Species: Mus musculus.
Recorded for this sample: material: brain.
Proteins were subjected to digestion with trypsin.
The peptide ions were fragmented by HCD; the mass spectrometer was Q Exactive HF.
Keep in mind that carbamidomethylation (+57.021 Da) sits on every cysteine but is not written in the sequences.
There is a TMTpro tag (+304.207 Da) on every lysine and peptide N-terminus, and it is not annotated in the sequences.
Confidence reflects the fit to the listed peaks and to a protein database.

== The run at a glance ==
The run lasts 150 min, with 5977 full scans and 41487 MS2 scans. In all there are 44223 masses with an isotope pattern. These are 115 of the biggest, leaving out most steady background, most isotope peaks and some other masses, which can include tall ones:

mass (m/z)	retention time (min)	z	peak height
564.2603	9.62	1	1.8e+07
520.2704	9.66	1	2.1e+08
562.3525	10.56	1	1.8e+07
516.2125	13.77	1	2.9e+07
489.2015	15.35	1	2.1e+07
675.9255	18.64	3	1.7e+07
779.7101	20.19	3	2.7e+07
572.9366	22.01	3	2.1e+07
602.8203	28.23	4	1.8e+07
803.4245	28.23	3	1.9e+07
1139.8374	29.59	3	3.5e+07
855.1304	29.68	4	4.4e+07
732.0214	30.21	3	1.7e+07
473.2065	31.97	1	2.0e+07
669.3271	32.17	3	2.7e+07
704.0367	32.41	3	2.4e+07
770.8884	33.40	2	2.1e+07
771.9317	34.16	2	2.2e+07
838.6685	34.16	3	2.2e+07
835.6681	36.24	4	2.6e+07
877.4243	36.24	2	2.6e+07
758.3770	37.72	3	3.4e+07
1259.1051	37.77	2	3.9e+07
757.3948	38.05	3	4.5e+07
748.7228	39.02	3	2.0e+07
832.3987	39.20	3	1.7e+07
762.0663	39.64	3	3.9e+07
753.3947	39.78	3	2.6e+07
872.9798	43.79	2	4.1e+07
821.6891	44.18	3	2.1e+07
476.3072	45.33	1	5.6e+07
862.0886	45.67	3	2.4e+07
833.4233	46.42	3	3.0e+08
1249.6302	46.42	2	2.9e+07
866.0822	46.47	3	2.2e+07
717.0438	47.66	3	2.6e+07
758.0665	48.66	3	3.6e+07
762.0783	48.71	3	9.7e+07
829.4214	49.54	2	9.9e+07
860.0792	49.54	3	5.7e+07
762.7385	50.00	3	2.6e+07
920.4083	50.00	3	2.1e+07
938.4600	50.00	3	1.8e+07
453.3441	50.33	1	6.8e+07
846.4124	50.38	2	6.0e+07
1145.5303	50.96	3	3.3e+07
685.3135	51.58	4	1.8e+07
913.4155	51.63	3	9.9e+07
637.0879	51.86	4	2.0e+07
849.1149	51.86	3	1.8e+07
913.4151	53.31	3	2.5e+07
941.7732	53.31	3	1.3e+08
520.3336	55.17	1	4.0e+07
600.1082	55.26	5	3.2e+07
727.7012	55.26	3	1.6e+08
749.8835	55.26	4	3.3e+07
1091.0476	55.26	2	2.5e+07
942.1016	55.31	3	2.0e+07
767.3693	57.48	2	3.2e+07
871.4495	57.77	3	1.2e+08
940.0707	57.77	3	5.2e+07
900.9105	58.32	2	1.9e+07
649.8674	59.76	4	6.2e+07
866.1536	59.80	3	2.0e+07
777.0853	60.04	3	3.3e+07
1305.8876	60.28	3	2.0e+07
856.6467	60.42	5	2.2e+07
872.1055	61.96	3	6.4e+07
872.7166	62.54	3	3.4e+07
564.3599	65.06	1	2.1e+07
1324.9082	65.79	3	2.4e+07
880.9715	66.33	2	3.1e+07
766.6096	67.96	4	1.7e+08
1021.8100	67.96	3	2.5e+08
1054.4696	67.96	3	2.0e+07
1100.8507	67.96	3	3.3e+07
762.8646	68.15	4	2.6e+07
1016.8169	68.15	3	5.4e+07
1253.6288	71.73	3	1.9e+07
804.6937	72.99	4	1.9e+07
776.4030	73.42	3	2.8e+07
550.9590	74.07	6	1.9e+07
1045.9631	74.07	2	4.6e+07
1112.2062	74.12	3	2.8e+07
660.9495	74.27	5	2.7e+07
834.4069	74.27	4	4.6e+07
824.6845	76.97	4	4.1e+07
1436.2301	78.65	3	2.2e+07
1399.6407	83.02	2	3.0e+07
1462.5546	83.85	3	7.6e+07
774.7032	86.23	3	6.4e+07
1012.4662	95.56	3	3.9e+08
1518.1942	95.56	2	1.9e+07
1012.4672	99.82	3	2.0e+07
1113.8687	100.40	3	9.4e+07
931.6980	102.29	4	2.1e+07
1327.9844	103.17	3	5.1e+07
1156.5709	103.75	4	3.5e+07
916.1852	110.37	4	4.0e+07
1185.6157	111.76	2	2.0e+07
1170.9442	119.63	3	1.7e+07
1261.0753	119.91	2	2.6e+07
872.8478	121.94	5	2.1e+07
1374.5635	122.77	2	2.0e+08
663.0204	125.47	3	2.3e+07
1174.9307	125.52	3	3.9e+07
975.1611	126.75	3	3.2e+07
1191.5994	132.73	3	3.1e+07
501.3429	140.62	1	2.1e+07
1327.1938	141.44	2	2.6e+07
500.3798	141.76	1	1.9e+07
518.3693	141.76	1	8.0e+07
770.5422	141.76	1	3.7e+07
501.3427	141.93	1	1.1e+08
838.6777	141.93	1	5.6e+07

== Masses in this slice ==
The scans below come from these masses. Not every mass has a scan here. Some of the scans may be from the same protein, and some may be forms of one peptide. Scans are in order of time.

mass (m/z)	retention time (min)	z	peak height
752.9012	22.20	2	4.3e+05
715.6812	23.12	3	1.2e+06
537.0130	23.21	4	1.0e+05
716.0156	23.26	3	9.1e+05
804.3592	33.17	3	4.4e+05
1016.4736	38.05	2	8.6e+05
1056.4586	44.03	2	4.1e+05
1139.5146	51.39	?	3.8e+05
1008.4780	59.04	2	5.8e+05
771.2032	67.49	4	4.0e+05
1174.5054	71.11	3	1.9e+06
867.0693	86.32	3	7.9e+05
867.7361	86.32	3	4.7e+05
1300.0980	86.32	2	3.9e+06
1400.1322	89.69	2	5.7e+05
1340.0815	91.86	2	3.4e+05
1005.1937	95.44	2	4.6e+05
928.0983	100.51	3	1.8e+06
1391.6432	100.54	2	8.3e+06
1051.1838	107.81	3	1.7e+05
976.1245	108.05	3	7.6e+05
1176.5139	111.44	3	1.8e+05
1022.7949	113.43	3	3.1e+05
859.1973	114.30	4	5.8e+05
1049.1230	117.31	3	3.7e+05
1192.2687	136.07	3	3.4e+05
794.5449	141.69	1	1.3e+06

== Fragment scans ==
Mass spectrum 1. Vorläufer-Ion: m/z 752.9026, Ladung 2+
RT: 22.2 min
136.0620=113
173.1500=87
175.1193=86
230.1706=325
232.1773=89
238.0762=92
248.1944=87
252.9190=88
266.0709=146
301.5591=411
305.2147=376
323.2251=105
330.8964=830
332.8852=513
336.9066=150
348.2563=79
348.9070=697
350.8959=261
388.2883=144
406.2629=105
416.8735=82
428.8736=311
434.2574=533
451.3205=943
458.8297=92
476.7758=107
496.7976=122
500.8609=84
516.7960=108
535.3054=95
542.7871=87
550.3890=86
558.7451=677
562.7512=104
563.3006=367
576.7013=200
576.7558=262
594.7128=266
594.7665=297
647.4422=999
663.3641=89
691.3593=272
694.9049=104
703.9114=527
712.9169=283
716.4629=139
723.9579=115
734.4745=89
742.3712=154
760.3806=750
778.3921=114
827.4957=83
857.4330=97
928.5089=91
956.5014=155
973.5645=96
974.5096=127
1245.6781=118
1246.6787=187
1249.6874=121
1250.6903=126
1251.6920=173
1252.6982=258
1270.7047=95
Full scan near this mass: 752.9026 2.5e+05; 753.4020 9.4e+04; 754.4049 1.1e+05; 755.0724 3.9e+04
Ion assignments: 451.3205 is y1 +K; 550.3890 is y2 +V; 647.4422 is y3 +P; 434.2574 is b1 +E; 563.3006 is b2 +E; 691.3593 is b3 +Q; 716.4629 is y4-H3PO4; 973.5645 is y6-H3PO4; 760.3806 is b4-H3PO4; 857.4330 is b5-H3PO4; 956.5014 is b6-H3PO4; 406.2629 is a1; 535.3054 is a2; 663.3641 is a3; 703.9114 is precursor-H3PO4^2; 305.2147 is intact tag
Shortlist: {"EEQS[Phospho]PVK": "firm, 99%"}
From: Microtubule-associated protein 1B (Map1b, P14873)

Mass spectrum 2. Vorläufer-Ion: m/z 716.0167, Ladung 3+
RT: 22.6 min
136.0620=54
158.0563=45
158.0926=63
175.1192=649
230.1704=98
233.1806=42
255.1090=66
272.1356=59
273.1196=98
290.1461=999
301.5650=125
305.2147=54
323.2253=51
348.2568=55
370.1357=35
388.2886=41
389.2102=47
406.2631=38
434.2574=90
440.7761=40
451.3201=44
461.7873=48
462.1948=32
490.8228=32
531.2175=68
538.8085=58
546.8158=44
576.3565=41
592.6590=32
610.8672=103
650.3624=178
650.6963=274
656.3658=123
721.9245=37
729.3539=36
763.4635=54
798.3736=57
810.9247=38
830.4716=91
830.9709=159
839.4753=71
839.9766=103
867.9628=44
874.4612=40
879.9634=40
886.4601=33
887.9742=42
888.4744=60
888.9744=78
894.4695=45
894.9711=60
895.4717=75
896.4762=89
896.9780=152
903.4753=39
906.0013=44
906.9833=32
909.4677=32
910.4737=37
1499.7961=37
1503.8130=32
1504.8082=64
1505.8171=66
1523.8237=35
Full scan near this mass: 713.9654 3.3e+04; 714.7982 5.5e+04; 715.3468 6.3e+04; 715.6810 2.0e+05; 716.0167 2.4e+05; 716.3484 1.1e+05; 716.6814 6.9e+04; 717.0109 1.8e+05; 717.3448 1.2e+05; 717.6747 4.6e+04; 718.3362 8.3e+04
Ion assignments: 175.1192 is y1 +R; 290.1461 is y2 +D; 462.1948 is y4 +GD; 434.2574 is b1 +E; 576.3565 is b4^2 +KRE; 158.0926 is y1-NH3; 272.1356 is y2-H2O; 273.1196 is y2-NH3; 531.2175 is y5-H3PO4; 729.3539 is y7-H3PO4; 610.8672 is b5-H3PO4^2; 406.2631 is a1; 305.2147 is intact tag
Shortlist: {"EKRES[Phospho]VVS[Phospho]GDDR picked at isotope +1": "firm, 99%"}
From: Microtubule-associated protein 1B (Map1b, P14873)

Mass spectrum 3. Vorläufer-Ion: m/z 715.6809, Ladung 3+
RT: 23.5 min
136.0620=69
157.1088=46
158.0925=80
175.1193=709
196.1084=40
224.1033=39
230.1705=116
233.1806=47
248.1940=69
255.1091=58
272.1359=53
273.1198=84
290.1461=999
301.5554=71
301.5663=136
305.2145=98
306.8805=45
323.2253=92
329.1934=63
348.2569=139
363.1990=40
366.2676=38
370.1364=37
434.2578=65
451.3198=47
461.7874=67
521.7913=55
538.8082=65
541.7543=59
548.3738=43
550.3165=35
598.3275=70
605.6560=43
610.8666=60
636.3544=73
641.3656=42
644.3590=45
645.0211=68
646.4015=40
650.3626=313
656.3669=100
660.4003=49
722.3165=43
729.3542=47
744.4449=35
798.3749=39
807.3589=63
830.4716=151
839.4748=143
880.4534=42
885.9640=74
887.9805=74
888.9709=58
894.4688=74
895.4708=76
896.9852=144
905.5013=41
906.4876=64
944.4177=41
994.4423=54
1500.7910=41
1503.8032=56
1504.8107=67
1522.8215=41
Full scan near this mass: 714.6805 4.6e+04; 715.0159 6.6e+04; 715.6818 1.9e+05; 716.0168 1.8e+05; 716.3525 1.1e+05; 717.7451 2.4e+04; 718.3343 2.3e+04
Ion assignments: 175.1193 is y1 +R; 290.1461 is y2 +D; 434.2578 is b1 +E; 157.1088 is y1-H2O; 158.0925 is y1-NH3; 272.1359 is y2-H2O; 273.1198 is y2-NH3; 729.3542 is y7-H3PO4; 610.8666 is b5-H3PO4^2; 660.4003 is b6-H3PO4^2; 305.2145 is intact tag
Shortlist: {"EKRES[Phospho]VVS[Phospho]GDDR": "good, 85%"}
From: Microtubule-associated protein 1B (Map1b, P14873)

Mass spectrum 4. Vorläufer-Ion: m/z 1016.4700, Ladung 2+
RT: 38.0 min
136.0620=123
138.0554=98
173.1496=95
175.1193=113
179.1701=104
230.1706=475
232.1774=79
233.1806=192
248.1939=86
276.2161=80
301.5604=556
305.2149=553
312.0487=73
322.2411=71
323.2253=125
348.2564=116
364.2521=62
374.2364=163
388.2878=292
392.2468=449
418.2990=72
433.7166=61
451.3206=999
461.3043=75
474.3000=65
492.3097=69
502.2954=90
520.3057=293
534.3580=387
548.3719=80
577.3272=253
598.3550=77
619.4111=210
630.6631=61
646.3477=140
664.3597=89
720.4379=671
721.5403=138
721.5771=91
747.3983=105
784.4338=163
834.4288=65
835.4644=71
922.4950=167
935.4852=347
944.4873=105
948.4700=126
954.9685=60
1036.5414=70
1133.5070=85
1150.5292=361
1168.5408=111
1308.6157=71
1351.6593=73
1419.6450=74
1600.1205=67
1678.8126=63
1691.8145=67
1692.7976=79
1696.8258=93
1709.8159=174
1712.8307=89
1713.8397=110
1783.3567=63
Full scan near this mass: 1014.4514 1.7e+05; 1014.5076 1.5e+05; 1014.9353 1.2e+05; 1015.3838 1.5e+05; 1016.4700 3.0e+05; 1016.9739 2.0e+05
Ion assignments: 451.3206 is y1 +K; 598.3550 is y2 +M[Oxidation]; 784.4338 is y3 +W; 392.2468 is b1 +S; 520.3057 is b2 +Q; 577.3272 is b3 +G; 664.3597 is b4 +S; 534.3580 is y2-CH4SO; 720.4379 is y3-CH4SO; 835.4644 is y4-CH4SO; 922.4950 is y5-CH4SO; 1036.5414 is y6-CH4SO; 502.2954 is b2-H2O; 646.3477 is b4-H2O; 747.3983 is b5-H2O; 834.4288 is b6-H3PO4; 948.4700 is b7-H3PO4; 1150.5292 is b9-H3PO4; 364.2521 is a1; 492.3097 is a2; 305.2149 is intact tag
Shortlist: {"SQGSTS[Phospho]NSDWM[Oxidation]K": "tentative, 45%", "SQGST[Phospho]SNSDWM[Oxidation]K": "speculative, 35%", "SQGSTSNS[Phospho]DWM[Oxidation]K": "speculative, 15%"}
From: Microtubule-associated protein 1B (Map1b, P14873)

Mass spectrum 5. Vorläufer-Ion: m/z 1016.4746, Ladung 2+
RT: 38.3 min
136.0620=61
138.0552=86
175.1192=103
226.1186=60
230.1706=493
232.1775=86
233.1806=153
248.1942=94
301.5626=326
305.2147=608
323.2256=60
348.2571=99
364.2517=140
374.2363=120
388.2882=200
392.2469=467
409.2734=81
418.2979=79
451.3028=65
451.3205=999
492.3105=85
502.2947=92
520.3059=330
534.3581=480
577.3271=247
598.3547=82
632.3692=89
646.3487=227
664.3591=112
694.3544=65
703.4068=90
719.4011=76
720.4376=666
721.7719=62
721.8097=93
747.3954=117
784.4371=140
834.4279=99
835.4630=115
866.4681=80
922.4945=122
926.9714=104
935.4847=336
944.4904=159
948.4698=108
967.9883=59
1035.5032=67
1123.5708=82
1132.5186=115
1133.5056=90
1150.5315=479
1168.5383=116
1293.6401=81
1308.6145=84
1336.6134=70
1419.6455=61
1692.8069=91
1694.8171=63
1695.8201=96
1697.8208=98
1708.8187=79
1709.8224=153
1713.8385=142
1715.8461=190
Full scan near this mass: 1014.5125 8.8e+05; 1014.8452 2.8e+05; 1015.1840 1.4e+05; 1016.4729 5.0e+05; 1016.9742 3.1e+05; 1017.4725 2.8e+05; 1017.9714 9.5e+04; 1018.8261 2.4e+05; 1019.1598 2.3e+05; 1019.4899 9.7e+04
Ion assignments: 451.3205 is y1 +K; 598.3547 is y2 +M[Oxidation]; 784.4371 is y3 +W; 392.2469 is b1 +S; 520.3059 is b2 +Q; 577.3271 is b3 +G; 664.3591 is b4 +S; 534.3581 is y2-CH4SO; 720.4376 is y3-CH4SO; 835.4630 is y4-CH4SO; 922.4945 is y5-CH4SO; 502.2947 is b2-H2O; 646.3487 is b4-H2O; 747.3954 is b5-H2O; 834.4279 is b6-H3PO4; 948.4698 is b7-H3PO4; 1035.5032 is b8-H3PO4; 1150.5315 is b9-H3PO4; 1336.6134 is b10-H3PO4; 364.2517 is a1; 492.3105 is a2; 305.2147 is intact tag
Shortlist: {"SQGSTS[Phospho]NSDWM[Oxidation]K": "tentative, 40%", "SQGST[Phospho]SNSDWM[Oxidation]K": "speculative, 35%", "SQGSTSNS[Phospho]DWM[Oxidation]K": "speculative, 25%"}
From: Microtubule-associated protein 1B (Map1b, P14873)

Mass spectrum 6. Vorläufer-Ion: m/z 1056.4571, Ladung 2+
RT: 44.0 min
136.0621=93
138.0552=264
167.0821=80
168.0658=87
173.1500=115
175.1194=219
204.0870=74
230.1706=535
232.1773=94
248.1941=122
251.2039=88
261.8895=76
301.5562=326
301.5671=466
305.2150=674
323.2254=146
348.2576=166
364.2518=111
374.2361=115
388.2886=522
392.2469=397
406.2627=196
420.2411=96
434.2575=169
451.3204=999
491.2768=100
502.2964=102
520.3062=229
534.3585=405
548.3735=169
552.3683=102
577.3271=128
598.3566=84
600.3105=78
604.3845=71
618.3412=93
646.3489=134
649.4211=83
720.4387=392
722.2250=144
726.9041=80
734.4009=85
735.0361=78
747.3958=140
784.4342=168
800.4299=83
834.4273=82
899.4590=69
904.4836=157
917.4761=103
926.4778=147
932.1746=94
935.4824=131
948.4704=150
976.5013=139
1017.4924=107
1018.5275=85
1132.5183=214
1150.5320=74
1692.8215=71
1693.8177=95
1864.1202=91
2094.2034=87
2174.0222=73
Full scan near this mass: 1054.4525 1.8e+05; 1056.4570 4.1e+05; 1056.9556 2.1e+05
Ion assignments: 451.3204 is y1 +K; 598.3566 is y2 +M[Oxidation]; 784.4342 is y3 +W; 899.4590 is y4 +D; 392.2469 is b1 +S; 520.3062 is b2 +Q; 577.3271 is b3 +G; 534.3585 is y2-CH4SO; 720.4387 is y3-CH4SO; 502.2964 is b2-H2O; 646.3489 is b4-H3PO4; 747.3958 is b5-H3PO4; 834.4273 is b6-H3PO4; 948.4704 is b7-H3PO4; 364.2518 is a1; 305.2150 is intact tag
Shortlist: {"SQGS[Phospho]TSNS[Phospho]DWM[Oxidation]K": "tentative, 55%", "SQGSTS[Phospho]NS[Phospho]DWM[Oxidation]K": "speculative, 20%", "SQGST[Phospho]SNS[Phospho]DWM[Oxidation]K": "speculative, 20%"}
From: Microtubule-associated protein 1B (Map1b, P14873)

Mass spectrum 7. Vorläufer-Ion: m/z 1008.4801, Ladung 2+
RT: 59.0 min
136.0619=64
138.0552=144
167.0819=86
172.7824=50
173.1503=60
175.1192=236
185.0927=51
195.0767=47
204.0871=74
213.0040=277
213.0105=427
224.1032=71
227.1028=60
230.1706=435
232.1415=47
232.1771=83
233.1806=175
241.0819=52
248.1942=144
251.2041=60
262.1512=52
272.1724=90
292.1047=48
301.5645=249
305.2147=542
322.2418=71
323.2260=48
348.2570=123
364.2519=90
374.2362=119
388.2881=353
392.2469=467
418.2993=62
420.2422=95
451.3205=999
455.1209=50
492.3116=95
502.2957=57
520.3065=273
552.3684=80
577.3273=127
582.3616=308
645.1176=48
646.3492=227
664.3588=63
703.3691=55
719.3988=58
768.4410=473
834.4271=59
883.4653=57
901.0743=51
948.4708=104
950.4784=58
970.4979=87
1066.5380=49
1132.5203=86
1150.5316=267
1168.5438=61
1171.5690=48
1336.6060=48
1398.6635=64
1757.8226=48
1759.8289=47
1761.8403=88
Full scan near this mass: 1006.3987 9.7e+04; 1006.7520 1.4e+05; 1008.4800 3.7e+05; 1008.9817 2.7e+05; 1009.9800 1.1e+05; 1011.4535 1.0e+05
Ion assignments: 451.3205 is y1 +K; 582.3616 is y2 +M; 768.4410 is y3 +W; 883.4653 is y4 +D; 970.4979 is y5 +S; 1171.5690 is y7 +SN; 392.2469 is b1 +S; 520.3065 is b2 +Q; 577.3273 is b3 +G; 664.3588 is b4 +S; 1066.5380 is y6-H2O; 1398.6635 is y10-H3PO4; 502.2957 is b2-H2O; 646.3492 is b4-H2O; 834.4271 is b6-H3PO4; 948.4708 is b7-H3PO4; 1150.5316 is b9-H3PO4; 1336.6060 is b10-H3PO4; 364.2519 is a1; 492.3116 is a2; 305.2147 is intact tag
Shortlist: {"SQGST[Phospho]SNSDWMK": "fair, 70%", "SQGSTS[Phospho]NSDWMK": "speculative, 10%", "SQGS[Phospho]TSNSDWMK": "speculative, 10%"}
From: Microtubule-associated protein 1B (Map1b, P14873)

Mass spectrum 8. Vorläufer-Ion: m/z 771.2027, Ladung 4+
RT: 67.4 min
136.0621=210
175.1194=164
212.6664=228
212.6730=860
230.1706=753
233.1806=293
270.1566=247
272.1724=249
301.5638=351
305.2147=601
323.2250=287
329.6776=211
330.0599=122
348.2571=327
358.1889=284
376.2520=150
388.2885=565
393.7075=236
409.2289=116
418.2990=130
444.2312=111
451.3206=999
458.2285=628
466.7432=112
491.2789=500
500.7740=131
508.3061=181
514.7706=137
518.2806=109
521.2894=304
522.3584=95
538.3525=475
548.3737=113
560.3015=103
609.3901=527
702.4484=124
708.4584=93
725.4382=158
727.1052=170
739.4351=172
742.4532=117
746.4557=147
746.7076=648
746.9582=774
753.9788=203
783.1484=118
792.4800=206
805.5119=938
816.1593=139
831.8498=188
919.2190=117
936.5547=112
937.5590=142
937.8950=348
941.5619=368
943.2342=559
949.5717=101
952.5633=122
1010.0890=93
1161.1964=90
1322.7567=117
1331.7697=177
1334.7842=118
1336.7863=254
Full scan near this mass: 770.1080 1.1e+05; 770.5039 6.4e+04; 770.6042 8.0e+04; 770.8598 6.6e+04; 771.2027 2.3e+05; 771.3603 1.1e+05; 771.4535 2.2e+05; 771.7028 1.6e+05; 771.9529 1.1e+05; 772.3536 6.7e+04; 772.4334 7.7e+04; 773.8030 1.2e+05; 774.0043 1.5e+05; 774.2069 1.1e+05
Ion assignments: 451.3206 is y1 +K; 538.3525 is y2 +S; 609.3901 is y3 +A; 708.4584 is y4 +V; 805.5119 is y5 +P; 753.9788 is y9^2; 376.2520 is b1 +A; 491.2789 is b2 +D; 560.3015 is b3-H3PO4; 466.7432 is b6-H3PO4^2; 739.4351 is b8-H3PO4^2; 348.2571 is a1; 746.7076 is precursor-H3PO4^4; 702.4484 is KPAT internal; 305.2147 is intact tag; 746.9582 is precursor-H3PO4^4+i
Shortlist: {"ADS[Phospho]RESLKPATKPVASK": "fair, 75%", "ADSRES[Phospho]LKPATKPVASK": "speculative, 25%"}
From: Microtubule-associated protein 1B (Map1b, P14873)

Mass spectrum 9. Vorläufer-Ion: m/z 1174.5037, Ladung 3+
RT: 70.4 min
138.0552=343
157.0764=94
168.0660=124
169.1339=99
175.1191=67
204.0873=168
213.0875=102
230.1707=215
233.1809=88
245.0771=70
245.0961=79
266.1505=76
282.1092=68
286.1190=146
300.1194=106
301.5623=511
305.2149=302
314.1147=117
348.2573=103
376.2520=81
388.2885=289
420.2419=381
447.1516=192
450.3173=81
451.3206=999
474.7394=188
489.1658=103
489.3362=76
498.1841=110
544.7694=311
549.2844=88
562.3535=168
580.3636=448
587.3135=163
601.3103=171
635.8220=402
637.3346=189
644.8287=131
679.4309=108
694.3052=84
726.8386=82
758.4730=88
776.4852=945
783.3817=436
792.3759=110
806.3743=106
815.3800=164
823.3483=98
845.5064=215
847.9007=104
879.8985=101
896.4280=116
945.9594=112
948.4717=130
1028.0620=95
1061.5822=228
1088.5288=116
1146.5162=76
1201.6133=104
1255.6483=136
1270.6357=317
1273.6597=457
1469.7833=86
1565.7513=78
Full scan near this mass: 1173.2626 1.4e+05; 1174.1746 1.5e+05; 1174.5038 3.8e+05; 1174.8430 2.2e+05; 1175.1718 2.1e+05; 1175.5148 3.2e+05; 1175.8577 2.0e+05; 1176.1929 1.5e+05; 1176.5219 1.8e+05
Ion assignments: 451.3206 is y1 +K; 580.3636 is y2 +E; 679.4309 is y3 +V; 776.4852 is y4 +P; 420.2419 is b1 +D; 549.2844 is b2 +E; 792.3759 is b4 +NE; 948.4717 is b5 +R; 474.7394 is b5^2; 562.3535 is y2-H2O; 758.4730 is y4-H2O; 845.5064 is y5-H3PO4; 1061.5822 is y7-H3PO4; 1273.6597 is y9-H3PO4; 637.3346 is y9-H3PO4^2; 1469.7833 is y11-H3PO4; 1088.5288 is b7-H3PO4; 544.7694 is b7-H3PO4^2; 1201.6133 is b8-H3PO4; 601.3103 is b8-H3PO4^2; 213.0875 is PD internal; 245.0771 is DE internal; 245.0961 is PM[Oxidation] internal; 282.1092 is PDS-H2O internal; 300.1194 is PDS internal; 489.1658 is PM[Oxidation]DE internal; 305.2149 is intact tag
Shortlist: {"DENERAS[Phospho]LS[Phospho]PM[Oxidation]DEPVPDSES[Phospho]PVEK": "firm, 98%"}
From: Microtubule-associated protein 1B (Map1b, P14873)

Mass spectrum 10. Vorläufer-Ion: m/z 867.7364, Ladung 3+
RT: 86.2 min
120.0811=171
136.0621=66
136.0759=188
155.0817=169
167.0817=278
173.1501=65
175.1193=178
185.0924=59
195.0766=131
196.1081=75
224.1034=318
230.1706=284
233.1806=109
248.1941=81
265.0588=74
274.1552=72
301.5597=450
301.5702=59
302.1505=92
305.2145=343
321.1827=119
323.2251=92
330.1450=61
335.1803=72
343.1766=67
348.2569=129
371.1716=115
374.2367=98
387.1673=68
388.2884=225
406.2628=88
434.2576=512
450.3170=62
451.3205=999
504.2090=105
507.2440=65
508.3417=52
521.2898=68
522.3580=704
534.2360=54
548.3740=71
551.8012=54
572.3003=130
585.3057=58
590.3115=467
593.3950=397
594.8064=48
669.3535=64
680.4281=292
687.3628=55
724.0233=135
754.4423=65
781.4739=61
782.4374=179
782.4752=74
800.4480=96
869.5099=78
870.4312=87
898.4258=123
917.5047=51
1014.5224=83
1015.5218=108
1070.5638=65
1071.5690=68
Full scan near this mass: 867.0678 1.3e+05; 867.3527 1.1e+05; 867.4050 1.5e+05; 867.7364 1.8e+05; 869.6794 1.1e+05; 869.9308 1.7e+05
Ion assignments: 451.3205 is y1 +K; 522.3580 is y2 +A; 593.3950 is y3 +A; 680.4281 is y4 +S; 781.4739 is y5 +T; 1070.5638 is y8 +SDS; 434.2576 is b1 +E; 521.2898 is b2 +S; 898.4258 is b5 +S[Phospho]PL; 590.3115 is b3-H3PO4; 687.3628 is b4-H3PO4; 800.4480 is b5-H3PO4; 406.2628 is a1; 870.4312 is a5; 155.0817 is PG internal; 265.0588 is S[Phospho]P internal; 302.1505 is PGF internal; 504.2090 is PGFSD internal; 120.0811 is imm. F; 136.0759 is imm. Y; 305.2145 is intact tag; 782.4752 is y5+i; 1071.5690 is y8+i
Shortlist: {"ESS[Phospho]PLYS[Phospho]PGFSDSTSAAK picked at isotope +2": "good, 90%", "ESS[Phospho]PLY[Phospho]SPGFSDSTSAAK picked at isotope +2": "speculative, 10%"}
From: Microtubule-associated protein 1B (Map1b, P14873)

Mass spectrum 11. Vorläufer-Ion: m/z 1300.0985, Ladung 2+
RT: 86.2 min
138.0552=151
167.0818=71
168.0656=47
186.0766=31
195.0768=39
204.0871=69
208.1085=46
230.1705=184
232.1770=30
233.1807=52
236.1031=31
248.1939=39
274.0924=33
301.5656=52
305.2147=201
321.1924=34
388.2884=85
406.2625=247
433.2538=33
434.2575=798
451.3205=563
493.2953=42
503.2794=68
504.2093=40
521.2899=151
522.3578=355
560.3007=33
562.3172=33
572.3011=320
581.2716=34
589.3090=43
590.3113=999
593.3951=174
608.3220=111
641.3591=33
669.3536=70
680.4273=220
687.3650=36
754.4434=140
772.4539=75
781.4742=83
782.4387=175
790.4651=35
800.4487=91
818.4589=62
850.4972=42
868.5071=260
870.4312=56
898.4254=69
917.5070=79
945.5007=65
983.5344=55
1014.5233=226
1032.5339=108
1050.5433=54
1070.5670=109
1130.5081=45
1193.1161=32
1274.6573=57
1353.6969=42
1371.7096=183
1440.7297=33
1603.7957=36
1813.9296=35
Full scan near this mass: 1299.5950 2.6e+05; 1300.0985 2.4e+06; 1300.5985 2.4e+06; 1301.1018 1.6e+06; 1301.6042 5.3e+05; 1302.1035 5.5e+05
Ion assignments: 451.3205 is y1 +K; 522.3578 is y2 +A; 593.3951 is y3 +A; 680.4273 is y4 +S; 781.4742 is y5 +T; 868.5071 is y6 +S; 983.5344 is y7 +D; 1070.5670 is y8 +S; 1274.6573 is y10 +GF; 1371.7096 is y11 +P; 434.2575 is b1 +E; 521.2899 is b2 +S; 898.4254 is b5 +S[Phospho]PL; 850.4972 is y6-H2O; 1353.6969 is y11-H2O; 1440.7297 is y12-H3PO4; 1603.7957 is y13-H3PO4; 1813.9296 is y15-H3PO4; 503.2794 is b2-H2O; 590.3113 is b3-H3PO4; 687.3650 is b4-H3PO4; 800.4487 is b5-H3PO4; 1130.5081 is b7-H3PO4; 406.2625 is a1; 493.2953 is a2; 870.4312 is a5; 504.2093 is PGFSD internal; 305.2147 is intact tag
Shortlist: {"ESS[Phospho]PLYS[Phospho]PGFSDSTSAAK": "good, 90%", "ESSPLY[Phospho]S[Phospho]PGFSDSTSAAK": "speculative, 5%"}
From: Microtubule-associated protein 1B (Map1b, P14873)

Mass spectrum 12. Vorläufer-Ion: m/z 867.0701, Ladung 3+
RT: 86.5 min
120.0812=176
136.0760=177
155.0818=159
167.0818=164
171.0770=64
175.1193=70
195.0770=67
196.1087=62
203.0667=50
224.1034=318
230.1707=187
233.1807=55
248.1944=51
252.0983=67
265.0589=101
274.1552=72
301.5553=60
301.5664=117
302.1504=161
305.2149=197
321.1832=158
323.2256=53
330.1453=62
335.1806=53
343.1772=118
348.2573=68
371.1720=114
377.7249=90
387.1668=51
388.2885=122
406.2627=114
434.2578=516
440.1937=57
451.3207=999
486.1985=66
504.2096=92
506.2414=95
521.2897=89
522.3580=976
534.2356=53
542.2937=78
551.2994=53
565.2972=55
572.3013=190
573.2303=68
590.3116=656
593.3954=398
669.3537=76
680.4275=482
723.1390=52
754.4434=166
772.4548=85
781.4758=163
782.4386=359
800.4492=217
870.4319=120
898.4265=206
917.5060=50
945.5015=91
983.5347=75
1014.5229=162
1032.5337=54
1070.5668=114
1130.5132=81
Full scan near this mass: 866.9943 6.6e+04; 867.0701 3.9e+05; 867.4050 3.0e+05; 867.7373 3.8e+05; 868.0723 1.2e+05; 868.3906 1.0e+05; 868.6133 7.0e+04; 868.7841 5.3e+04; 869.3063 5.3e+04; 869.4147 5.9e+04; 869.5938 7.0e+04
Same neutral mass as scan 11, in a different charge state and at about the same time. The peaks in common include that scan's b5, y1, y2, y3, y4, y5, y7 and y8.
Ion assignments: 451.3207 is y1 +K; 522.3580 is y2 +A; 593.3954 is y3 +A; 680.4275 is y4 +S; 781.4758 is y5 +T; 983.5347 is y7 +DS; 1070.5668 is y8 +S; 434.2578 is b1 +E; 521.2897 is b2 +S; 898.4265 is b5 +S[Phospho]PL; 590.3116 is b3-H3PO4; 800.4492 is b5-H3PO4; 1130.5132 is b7-H3PO4; 406.2627 is a1; 870.4319 is a5; 155.0818 is PG internal; 203.0667 is SD internal; 265.0589 is S[Phospho]P internal; 302.1504 is PGF internal; 504.2096 is PGFSD internal; 120.0812 is imm. F; 136.0760 is imm. Y; 305.2149 is intact tag
Shortlist: {"ESS[Phospho]PLYS[Phospho]PGFSDSTSAAK": "good, 90%", "ESS[Phospho]PLY[Phospho]SPGFSDSTSAAK": "speculative, 10%"}
From: Microtubule-associated protein 1B (Map1b, P14873)

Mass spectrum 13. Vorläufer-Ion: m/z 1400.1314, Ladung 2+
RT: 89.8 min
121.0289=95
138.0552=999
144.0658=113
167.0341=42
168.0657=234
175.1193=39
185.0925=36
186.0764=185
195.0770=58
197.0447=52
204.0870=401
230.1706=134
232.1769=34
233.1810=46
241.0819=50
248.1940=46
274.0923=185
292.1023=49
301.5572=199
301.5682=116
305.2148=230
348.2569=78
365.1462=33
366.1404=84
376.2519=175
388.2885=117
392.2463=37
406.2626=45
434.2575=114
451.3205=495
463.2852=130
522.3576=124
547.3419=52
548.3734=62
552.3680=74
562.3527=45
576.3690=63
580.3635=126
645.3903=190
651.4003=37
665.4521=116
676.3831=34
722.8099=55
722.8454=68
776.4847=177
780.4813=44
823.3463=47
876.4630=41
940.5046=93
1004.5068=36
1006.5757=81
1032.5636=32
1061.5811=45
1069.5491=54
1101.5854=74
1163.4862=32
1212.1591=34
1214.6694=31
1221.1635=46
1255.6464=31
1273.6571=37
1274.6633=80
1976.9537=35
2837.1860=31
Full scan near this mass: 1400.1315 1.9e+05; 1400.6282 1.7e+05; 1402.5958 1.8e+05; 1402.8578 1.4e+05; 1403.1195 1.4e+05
Ion assignments: 451.3205 is y1 +K; 552.3680 is y2 +T; 665.4521 is y3 +L; 780.4813 is y4 +D; 1006.5757 is y6 +PE; 434.2575 is b1 +E; 547.3419 is b2 +L; 676.3831 is b3 +E; 876.4630 is b5 +AE; 1032.5636 is b6 +R; 1101.5854 is b7-H3PO4; 1214.6694 is b8-H3PO4; 406.2626 is a1; 305.2148 is intact tag
Shortlist: {"ELEAERS[Phospho]LM[Oxidation]S[Phospho]S[Phospho]PEDLTK": "firm, 98%"}
From: Microtubule-associated protein 1B (Map1b, P14873)

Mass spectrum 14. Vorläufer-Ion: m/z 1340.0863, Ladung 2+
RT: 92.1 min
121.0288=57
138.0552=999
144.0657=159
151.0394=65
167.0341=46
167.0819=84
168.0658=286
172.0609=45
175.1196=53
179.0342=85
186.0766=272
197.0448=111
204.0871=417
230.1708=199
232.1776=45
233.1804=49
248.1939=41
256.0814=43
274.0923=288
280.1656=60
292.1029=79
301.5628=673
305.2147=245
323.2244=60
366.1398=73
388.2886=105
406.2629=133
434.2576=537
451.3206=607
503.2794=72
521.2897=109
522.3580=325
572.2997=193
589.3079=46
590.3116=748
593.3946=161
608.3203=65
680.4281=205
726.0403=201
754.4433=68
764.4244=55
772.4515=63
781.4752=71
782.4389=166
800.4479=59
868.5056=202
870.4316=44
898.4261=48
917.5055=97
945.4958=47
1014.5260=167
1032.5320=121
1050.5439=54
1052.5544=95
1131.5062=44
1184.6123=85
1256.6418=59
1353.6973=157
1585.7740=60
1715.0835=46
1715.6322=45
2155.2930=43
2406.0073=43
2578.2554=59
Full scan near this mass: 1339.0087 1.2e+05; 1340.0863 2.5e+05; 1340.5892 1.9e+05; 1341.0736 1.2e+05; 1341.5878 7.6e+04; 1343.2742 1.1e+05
Against scan 12, this peptide measures about 79.97 Da heavier. The peaks in common include that scan's b1, b2, b5, y1, y2, y3, y4 and y5.
Ion assignments: 451.3206 is y1 +K; 522.3580 is y2 +A; 593.3946 is y3 +A; 680.4281 is y4 +S; 781.4752 is y5 +T; 868.5056 is y6 +S; 434.2576 is b1 +E; 521.2897 is b2 +S; 898.4261 is b5 +S[Phospho]PL; 1052.5544 is y8-H3PO4; 1256.6418 is y10-H3PO4; 1353.6973 is y11-H3PO4; 503.2794 is b2-H2O; 590.3116 is b3-H3PO4; 800.4479 is b5-H3PO4; 406.2629 is a1; 870.4316 is a5; 305.2147 is intact tag
Shortlist: {"ESS[Phospho]PLYS[Phospho]PGFS[Phospho]DSTSAAK": "fair, 80%", "ESS[Phospho]PLY[Phospho]SPGFS[Phospho]DSTSAAK": "speculative, 10%"}
From: Microtubule-associated protein 1B (Map1b, P14873)

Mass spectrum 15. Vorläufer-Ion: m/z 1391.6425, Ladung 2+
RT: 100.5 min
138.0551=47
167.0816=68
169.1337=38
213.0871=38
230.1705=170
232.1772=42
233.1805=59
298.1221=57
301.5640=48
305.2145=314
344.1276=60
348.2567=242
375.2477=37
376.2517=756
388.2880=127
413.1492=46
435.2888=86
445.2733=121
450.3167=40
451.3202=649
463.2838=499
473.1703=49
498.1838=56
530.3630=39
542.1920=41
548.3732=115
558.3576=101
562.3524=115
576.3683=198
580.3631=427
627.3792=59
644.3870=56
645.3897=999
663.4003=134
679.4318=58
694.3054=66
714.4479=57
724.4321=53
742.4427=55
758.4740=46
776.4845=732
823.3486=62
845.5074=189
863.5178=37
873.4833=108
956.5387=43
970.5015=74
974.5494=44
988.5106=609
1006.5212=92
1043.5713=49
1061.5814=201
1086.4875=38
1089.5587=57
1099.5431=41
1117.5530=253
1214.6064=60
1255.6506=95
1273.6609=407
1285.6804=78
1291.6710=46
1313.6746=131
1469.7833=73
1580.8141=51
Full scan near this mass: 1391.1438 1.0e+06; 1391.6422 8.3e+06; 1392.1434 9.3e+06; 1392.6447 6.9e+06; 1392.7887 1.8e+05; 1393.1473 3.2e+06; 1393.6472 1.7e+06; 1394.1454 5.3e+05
Compared with scan 9, the neutral mass is about 739.22 Da lighter. Recurring here: that scan's y1, y2, y3 and y4.
Ion assignments: 451.3202 is y1 +K; 580.3631 is y2 +E; 679.4318 is y3 +V; 776.4845 is y4 +P; 376.2517 is b1 +A; 463.2838 is b2 +S; 576.3683 is b3 +L; 1086.4875 is b7; 562.3524 is y2-H2O; 758.4740 is y4-H2O; 845.5074 is y5-H3PO4; 974.5494 is y6-H3PO4; 1061.5814 is y7-H3PO4; 1273.6609 is y9-H3PO4; 1469.7833 is y11-H3PO4; 445.2733 is b2-H2O; 558.3576 is b3-H2O; 645.3897 is b4-H3PO4; 742.4427 is b5-H3PO4; 873.4833 is b6-H3PO4; 988.5106 is b7-H3PO4; 1117.5530 is b8-H3PO4; 1214.6064 is b9-H3PO4; 1313.6746 is b10-H3PO4; 348.2567 is a1; 435.2888 is a2; 548.3732 is a3; 213.0871 is PD internal; 344.1276 is PMD internal; 473.1703 is PMDE internal; 305.2145 is intact tag
Shortlist: {"ASLS[Phospho]PMDEPVPDSES[Phospho]PVEK": "good, 85%", "ASLS[Phospho]PMDEPVPDS[Phospho]ESPVEK": "speculative, 10%"}
From: Microtubule-associated protein 1B (Map1b, P14873)

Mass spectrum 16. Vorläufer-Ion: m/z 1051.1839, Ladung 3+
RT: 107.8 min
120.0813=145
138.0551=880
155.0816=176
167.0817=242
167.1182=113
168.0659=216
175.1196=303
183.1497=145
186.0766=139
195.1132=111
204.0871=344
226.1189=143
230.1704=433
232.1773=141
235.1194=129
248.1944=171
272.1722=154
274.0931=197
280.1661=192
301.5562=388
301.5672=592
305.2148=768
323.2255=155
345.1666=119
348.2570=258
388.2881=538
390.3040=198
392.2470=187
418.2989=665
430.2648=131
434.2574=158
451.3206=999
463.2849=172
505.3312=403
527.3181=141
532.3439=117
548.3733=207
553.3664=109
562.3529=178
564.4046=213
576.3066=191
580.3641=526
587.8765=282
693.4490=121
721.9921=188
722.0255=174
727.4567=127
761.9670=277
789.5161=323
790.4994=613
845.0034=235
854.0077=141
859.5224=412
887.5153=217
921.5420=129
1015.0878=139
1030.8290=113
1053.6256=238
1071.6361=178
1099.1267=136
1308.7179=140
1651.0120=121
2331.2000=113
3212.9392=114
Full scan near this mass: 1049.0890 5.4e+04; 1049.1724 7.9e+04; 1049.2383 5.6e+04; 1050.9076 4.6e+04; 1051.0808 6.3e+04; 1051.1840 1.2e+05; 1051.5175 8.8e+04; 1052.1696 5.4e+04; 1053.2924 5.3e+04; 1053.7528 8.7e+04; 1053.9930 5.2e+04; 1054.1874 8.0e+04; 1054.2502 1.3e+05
Ion assignments: 451.3206 is y1 +K; 580.3641 is y2 +E; 693.4490 is y3 +I; 790.4994 is y4 +P; 576.3066 is y7^2 +PPS[Phospho]; 418.2989 is b1 +L; 505.3312 is b2 +S; 553.3664 is b5^2 +PAK; 562.3529 is y2-H2O; 859.5224 is y5-H3PO4; 430.2648 is y5-H3PO4^2; 1053.6256 is y7-H3PO4; 527.3181 is y7-H3PO4^2; 587.8765 is b6-H3PO4^2; 390.3040 is a1; 305.2148 is intact tag
Shortlist: {"LSPAKS[Phospho]PSLS[Phospho]PS[Phospho]PPS[Phospho]PIEK": "fair, 70%", "LSPAKS[Phospho]PS[Phospho]LSPS[Phospho]PPS[Phospho]PIEK": "speculative, 15%", "LSPAKS[Phospho]PS[Phospho]LS[Phospho]PSPPS[Phospho]PIEK": "speculative, 10%"}
From: Microtubule-associated protein 1B (Map1b, P14873)

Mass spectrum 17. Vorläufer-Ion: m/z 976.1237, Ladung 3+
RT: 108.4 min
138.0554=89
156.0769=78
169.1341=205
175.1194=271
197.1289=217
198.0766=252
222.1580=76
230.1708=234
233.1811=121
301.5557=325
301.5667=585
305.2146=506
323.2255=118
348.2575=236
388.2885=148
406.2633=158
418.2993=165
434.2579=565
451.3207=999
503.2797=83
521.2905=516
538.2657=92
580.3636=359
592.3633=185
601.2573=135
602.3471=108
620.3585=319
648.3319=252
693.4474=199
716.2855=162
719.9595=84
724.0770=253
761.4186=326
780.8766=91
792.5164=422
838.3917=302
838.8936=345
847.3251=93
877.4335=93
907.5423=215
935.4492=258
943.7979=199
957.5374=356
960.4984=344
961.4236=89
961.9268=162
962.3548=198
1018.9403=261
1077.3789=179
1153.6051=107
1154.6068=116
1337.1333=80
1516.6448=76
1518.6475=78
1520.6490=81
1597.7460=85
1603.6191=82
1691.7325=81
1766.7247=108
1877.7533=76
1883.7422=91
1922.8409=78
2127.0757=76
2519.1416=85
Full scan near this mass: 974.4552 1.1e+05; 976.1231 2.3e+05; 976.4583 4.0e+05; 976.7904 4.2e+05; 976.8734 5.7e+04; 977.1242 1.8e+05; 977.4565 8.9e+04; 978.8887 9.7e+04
Ion assignments: 451.3207 is y1 +K; 580.3636 is y2 +E; 693.4474 is y3 +L; 792.5164 is y4 +V; 907.5423 is y5 +D; 1153.6051 is y7 +MD; 877.4335 is y12^2; 434.2579 is b1 +E; 521.2905 is b2 +S; 620.3585 is b3 +V; 503.2797 is b2-H2O; 602.3471 is b3-H2O; 960.4984 is b7-H3PO4; 780.8766 is b12-H3PO4^2; 838.3917 is b13-H3PO4^2; 961.4236 is b15-H3PO4^2; 1018.9403 is b16-H3PO4^2; 406.2633 is a1; 592.3633 is a3; 305.2146 is intact tag; 838.8936 is b13-H3PO4^2+i; 961.9268 is b15-H3PO4^2+i; 1154.6068 is y7+i
Shortlist: {"ESVVS[Phospho]GDDRAEEDMDDVLEK": "firm, 98%"}
From: Microtubule-associated protein 1B (Map1b, P14873)

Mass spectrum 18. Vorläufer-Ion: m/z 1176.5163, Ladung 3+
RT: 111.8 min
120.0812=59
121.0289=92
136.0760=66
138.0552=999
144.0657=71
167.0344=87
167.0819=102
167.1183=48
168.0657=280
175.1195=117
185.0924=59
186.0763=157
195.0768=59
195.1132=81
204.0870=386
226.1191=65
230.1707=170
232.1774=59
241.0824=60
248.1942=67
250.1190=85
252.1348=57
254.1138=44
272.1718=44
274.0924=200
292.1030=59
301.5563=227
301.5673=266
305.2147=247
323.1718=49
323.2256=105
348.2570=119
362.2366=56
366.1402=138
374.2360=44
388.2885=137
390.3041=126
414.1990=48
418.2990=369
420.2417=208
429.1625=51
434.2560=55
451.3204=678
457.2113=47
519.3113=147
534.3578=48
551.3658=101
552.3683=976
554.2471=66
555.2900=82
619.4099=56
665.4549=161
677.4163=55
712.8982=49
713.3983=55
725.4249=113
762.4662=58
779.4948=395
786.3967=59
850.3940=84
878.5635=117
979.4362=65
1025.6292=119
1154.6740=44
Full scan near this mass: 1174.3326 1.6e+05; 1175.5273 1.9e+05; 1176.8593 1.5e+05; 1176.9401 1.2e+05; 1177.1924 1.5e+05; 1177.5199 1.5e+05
Ion assignments: 451.3204 is y1 +K; 552.3683 is y2 +T; 665.4549 is y3 +I; 779.4948 is y4 +N; 878.5635 is y5 +V; 1025.6292 is y6 +F; 1154.6740 is y7 +E; 420.2417 is b1 +D; 519.3113 is b2 +V; 534.3578 is y2-H2O; 762.4662 is y4-NH3; 850.3940 is b5-H3PO4; 979.4362 is b6-H3PO4; 120.0812 is imm. F; 305.2147 is intact tag
Shortlist: {"DVM[Oxidation]S[Phospho]DETNNEETES[Phospho]PSQEFVNITK": "tentative, 45%", "DVM[Oxidation]S[Phospho]DET[Phospho]NNEETESPSQEFVNITK": "speculative, 20%", "DVM[Oxidation]S[Phospho]DETNNEETESPS[Phospho]QEFVNITK": "speculative, 10%", "DVM[Oxidation]S[Phospho]DETNNEET[Phospho]ESPSQEFVNITK": "speculative, 5%"}
From: Microtubule-associated protein 1B (Map1b, P14873), if the peptide is right

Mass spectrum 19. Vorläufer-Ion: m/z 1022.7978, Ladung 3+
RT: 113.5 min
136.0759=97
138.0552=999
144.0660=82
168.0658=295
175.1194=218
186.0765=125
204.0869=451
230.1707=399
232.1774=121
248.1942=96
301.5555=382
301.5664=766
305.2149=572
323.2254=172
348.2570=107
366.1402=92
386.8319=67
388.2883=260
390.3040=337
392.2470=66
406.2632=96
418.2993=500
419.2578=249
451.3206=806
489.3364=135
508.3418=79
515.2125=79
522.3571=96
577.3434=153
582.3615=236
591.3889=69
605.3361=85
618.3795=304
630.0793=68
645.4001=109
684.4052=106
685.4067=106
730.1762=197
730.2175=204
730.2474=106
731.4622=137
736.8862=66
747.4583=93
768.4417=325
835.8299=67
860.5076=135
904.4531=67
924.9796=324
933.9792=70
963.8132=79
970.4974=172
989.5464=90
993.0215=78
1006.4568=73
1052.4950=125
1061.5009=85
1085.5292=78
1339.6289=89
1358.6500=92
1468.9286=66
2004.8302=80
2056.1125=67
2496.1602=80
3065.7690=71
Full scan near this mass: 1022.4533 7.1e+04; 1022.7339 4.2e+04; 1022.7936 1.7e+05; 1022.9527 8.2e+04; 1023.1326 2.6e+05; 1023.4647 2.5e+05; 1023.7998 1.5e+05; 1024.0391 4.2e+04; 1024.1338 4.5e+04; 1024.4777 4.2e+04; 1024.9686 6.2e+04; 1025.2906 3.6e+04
Ion assignments: 451.3206 is y1 +K; 582.3615 is y2 +M; 768.4417 is y3 +W; 970.4974 is y5 +SD; 1085.5292 is y6 +N[Deamidated]; 418.2993 is b1 +I; 489.3364 is b2 +A; 618.3795 is b3 +E; 731.4622 is b4 +L; 860.5076 is b5 +E; 989.5464 is b6 +E; 736.8862 is b10-NH3^2; 390.3040 is a1; 305.2149 is intact tag
Shortlist: {"IAELEEERSQGS[Phospho]T[Phospho]SN[Deamidated]SDWMK": "tentative, 60%", "IAELEEERSQGST[Phospho]S[Phospho]NSDWMK picked at isotope +1": "speculative, 5%", "IAELEEERSQGS[Phospho]TS[Phospho]NSDWMK picked at isotope +1": "speculative, 5%"}
From: Microtubule-associated protein 1B (Map1b, P14873), if the peptide is right

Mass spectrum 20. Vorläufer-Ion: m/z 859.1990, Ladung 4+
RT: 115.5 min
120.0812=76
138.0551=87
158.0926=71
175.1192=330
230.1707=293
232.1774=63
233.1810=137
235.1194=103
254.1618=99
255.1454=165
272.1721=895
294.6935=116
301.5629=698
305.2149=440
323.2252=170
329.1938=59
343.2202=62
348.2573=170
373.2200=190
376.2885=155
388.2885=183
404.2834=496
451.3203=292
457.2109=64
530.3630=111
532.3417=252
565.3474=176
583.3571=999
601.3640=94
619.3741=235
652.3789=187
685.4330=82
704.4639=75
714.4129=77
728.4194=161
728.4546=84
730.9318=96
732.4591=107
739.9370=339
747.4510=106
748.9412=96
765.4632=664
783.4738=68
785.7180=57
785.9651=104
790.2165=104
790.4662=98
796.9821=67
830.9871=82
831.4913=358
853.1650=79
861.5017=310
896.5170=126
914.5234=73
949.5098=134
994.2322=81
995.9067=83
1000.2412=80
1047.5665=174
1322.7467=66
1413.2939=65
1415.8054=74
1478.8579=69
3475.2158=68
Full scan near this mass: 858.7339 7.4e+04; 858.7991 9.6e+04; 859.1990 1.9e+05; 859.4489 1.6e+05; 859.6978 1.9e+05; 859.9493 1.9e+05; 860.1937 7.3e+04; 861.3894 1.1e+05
Ion assignments: 175.1192 is y1 +R; 272.1721 is y2 +P; 373.2200 is y3 +T; 583.3571 is y5 +PL; 404.2834 is b1 +V; 532.3417 is b2 +Q; 619.3741 is b3 +S; 732.4591 is b4 +L; 861.5017 is b5 +E; 1047.5665 is b7 +GE; 796.9821 is b9^2 +KL; 158.0926 is y1-NH3; 254.1618 is y2-H2O; 255.1454 is y2-NH3; 565.3474 is y5-H2O; 652.3789 is y6-H3PO4; 765.4632 is y7-H3PO4; 601.3640 is b3-H2O; 831.4913 is b10-H3PO4^2; 376.2885 is a1; 704.4639 is a4; 530.3630 is PK internal; 305.2149 is intact tag
Shortlist: {"VQSLEGEKLS[Phospho]PKS[Phospho]DIS[Phospho]PLTPR": "firm, 98%"}
From: Microtubule-associated protein 1B (Map1b, P14873)

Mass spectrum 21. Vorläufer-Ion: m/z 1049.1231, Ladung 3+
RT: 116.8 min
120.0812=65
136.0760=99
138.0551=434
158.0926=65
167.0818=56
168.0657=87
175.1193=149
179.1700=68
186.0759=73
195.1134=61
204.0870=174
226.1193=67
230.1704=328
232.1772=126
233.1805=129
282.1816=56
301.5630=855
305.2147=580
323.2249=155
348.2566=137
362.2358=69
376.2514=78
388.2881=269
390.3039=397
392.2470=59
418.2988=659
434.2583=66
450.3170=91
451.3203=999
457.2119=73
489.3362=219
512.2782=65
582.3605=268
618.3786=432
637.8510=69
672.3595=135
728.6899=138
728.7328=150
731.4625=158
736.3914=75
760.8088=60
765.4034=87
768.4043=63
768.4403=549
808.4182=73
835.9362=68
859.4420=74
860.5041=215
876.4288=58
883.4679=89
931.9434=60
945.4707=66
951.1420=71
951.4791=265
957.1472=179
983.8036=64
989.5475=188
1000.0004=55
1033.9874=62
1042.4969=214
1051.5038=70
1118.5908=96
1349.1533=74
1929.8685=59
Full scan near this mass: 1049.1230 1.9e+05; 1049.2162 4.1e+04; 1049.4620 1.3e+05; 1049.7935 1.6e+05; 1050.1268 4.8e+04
Ion assignments: 451.3203 is y1 +K; 582.3605 is y2 +M; 768.4403 is y3 +W; 883.4679 is y4 +D; 418.2988 is b1 +I; 489.3362 is b2 +A; 618.3786 is b3 +E; 731.4625 is b4 +L; 860.5041 is b5 +E; 989.5475 is b6 +E; 1118.5908 is b7 +E; 637.8510 is b8^2 +R; 672.3595 is b9-H3PO4^2; 736.3914 is b10-H3PO4^2; 808.4182 is b12-H3PO4^2; 390.3039 is a1; 305.2147 is intact tag
Shortlist: {"IAELEEERS[Phospho]QGSTS[Phospho]NS[Phospho]DWMK": "speculative, 35%", "IAELEEERS[Phospho]QGST[Phospho]SNS[Phospho]DWMK": "speculative, 25%", "IAELEEERS[Phospho]QGST[Phospho]S[Phospho]NSDWMK": "speculative, 25%"}
From: Microtubule-associated protein 1B (Map1b, P14873)

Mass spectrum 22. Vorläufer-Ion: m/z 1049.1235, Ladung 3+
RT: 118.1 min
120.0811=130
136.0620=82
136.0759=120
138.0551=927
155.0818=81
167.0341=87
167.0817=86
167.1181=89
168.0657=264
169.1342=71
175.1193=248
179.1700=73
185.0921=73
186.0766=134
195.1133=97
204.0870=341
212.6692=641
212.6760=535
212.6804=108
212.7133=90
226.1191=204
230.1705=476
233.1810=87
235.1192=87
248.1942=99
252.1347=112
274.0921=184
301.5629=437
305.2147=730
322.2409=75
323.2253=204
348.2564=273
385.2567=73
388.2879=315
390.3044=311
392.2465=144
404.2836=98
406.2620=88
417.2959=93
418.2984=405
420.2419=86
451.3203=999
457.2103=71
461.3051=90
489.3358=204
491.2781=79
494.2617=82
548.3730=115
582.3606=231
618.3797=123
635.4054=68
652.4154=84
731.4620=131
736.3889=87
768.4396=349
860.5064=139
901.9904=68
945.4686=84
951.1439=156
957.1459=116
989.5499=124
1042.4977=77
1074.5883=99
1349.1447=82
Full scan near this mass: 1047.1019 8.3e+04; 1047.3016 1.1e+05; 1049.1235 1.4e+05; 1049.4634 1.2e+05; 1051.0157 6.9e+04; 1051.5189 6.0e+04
Ion assignments: 451.3203 is y1 +K; 582.3606 is y2 +M; 768.4396 is y3 +W; 418.2984 is b1 +I; 489.3358 is b2 +A; 618.3797 is b3 +E; 731.4620 is b4 +L; 860.5064 is b5 +E; 989.5499 is b6 +E; 736.3889 is b10-H3PO4^2; 390.3044 is a1; 305.2147 is intact tag
Shortlist: {"IAELEEERS[Phospho]QGSTS[Phospho]NS[Phospho]DWMK": "speculative, 25%", "IAELEEERS[Phospho]QGST[Phospho]SNS[Phospho]DWMK": "speculative, 15%", "IAELEEERS[Phospho]QGS[Phospho]TSNS[Phospho]DWMK": "speculative, 15%", "IAELEEERS[Phospho]QGST[Phospho]S[Phospho]NSDWMK": "speculative, 15%"}
From: Microtubule-associated protein 1B (Map1b, P14873), if the peptide is right

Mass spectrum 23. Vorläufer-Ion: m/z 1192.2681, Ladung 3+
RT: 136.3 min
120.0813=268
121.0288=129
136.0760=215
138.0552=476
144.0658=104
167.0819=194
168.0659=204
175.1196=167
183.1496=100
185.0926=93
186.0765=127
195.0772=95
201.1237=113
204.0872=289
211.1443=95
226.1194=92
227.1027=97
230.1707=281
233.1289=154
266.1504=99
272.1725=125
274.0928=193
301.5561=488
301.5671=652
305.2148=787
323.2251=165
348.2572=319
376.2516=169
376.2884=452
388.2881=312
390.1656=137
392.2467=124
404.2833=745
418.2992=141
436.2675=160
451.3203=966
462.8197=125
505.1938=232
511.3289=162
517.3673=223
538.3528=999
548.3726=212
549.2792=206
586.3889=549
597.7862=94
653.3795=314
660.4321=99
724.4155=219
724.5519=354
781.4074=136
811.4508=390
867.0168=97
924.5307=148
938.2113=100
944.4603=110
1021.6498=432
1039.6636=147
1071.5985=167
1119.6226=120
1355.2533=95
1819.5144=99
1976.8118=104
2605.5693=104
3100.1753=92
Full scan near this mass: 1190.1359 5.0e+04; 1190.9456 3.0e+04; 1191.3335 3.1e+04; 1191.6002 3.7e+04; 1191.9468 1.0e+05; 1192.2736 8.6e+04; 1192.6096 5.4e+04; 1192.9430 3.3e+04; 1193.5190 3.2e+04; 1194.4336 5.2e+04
Ion assignments: 451.3203 is y1 +K; 538.3528 is y2 +S; 653.3795 is y3 +D; 724.4155 is y4 +A; 811.4508 is y5 +S; 924.5307 is y6 +L; 1071.5985 is y7 +F; 404.2833 is b1 +V; 517.3673 is b2 +L; 586.3889 is b3-H3PO4; 1039.6636 is b7-H3PO4; 1119.6226 is b7-H2O; 867.0168 is b14-H3PO4^2; 376.2884 is a1; 390.1656 is PYE internal; 505.1938 is PYED internal; 120.0813 is imm. F; 136.0760 is imm. Y; 305.2148 is intact tag
Shortlist: {"VLS[Phospho]PLRSPPLLGSES[Phospho]PYEDFLSADSK picked at isotope +2": "fair, 80%", "VLS[Phospho]PLRSPPLLGSESPY[Phospho]EDFLSADSK picked at isotope +2": "speculative, 15%"}
From: Microtubule-associated protein 1B (Map1b, P14873)

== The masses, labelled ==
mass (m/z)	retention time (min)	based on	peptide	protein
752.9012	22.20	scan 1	EEQS[Phospho]PVK	Map1b
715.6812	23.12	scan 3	EKRES[Phospho]VVS[Phospho]GDDR	Map1b
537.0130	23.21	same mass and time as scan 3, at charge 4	EKRES[Phospho]VVS[Phospho]GDDR	Map1b
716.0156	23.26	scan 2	EKRES[Phospho]VVS[Phospho]GDDR picked at isotope +1	Map1b
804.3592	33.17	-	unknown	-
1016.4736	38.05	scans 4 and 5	SQGSTS[Phospho]NSDWM[Oxidation]K (site uncertain)	Map1b
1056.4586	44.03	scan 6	SQGS[Phospho]TSNS[Phospho]DWM[Oxidation]K (site uncertain)	Map1b
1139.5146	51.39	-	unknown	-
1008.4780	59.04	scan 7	SQGST[Phospho]SNSDWMK (site uncertain)	Map1b
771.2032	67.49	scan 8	ADS[Phospho]RESLKPATKPVASK (site uncertain)	Map1b
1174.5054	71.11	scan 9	DENERAS[Phospho]LS[Phospho]PM[Oxidation]DEPVPDSES[Phospho]PVEK	Map1b
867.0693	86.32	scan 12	ESS[Phospho]PLYS[Phospho]PGFSDSTSAAK (site uncertain)	Map1b
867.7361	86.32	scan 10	ESS[Phospho]PLYS[Phospho]PGFSDSTSAAK picked at isotope +2 (site uncertain)	Map1b
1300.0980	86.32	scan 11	ESS[Phospho]PLYS[Phospho]PGFSDSTSAAK (site uncertain)	Map1b
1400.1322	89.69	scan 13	ELEAERS[Phospho]LM[Oxidation]S[Phospho]S[Phospho]PEDLTK	Map1b
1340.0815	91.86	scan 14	ESS[Phospho]PLYS[Phospho]PGFS[Phospho]DSTSAAK (site uncertain)	Map1b
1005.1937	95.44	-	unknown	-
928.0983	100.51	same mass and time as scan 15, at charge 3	ASLS[Phospho]PMDEPVPDSES[Phospho]PVEK (site uncertain)	Map1b
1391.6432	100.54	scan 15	ASLS[Phospho]PMDEPVPDSES[Phospho]PVEK (site uncertain)	Map1b
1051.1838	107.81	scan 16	LSPAKS[Phospho]PSLS[Phospho]PS[Phospho]PPS[Phospho]PIEK (site uncertain)	Map1b
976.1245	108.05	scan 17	ESVVS[Phospho]GDDRAEEDMDDVLEK	Map1b
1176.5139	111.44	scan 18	DVM[Oxidation]S[Phospho]DETNNEETES[Phospho]PSQEFVNITK (only a guess)	Map1b, if the peptide is right
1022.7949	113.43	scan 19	IAELEEERSQGS[Phospho]T[Phospho]SN[Deamidated]SDWMK (uncertain)	Map1b, if the peptide is right
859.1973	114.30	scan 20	VQSLEGEKLS[Phospho]PKS[Phospho]DIS[Phospho]PLTPR	Map1b
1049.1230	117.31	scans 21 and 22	IAELEEERS[Phospho]QGSTS[Phospho]NS[Phospho]DWMK (site uncertain)	Map1b
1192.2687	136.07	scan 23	VLS[Phospho]PLRSPPLLGSES[Phospho]PYEDFLSADSK picked at isotope +2 (site uncertain)	Map1b
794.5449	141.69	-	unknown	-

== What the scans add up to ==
- Scans 1, 2, 3, 4, 5, 6, 7, 8, 9, 10, 11, 12, 13, 14, 15, 16, 17, 20, 21 and 23: 13 peptides of Microtubule-associated protein 1B (Map1b, P14873). These scans cover residues 328-347, 539-555, 611-617, 819-835, 985-1007, 1246-1264, 1365-1414 and 1766-1804 of its 2464 residues. Scans 18, 19 and 22 may belong here too.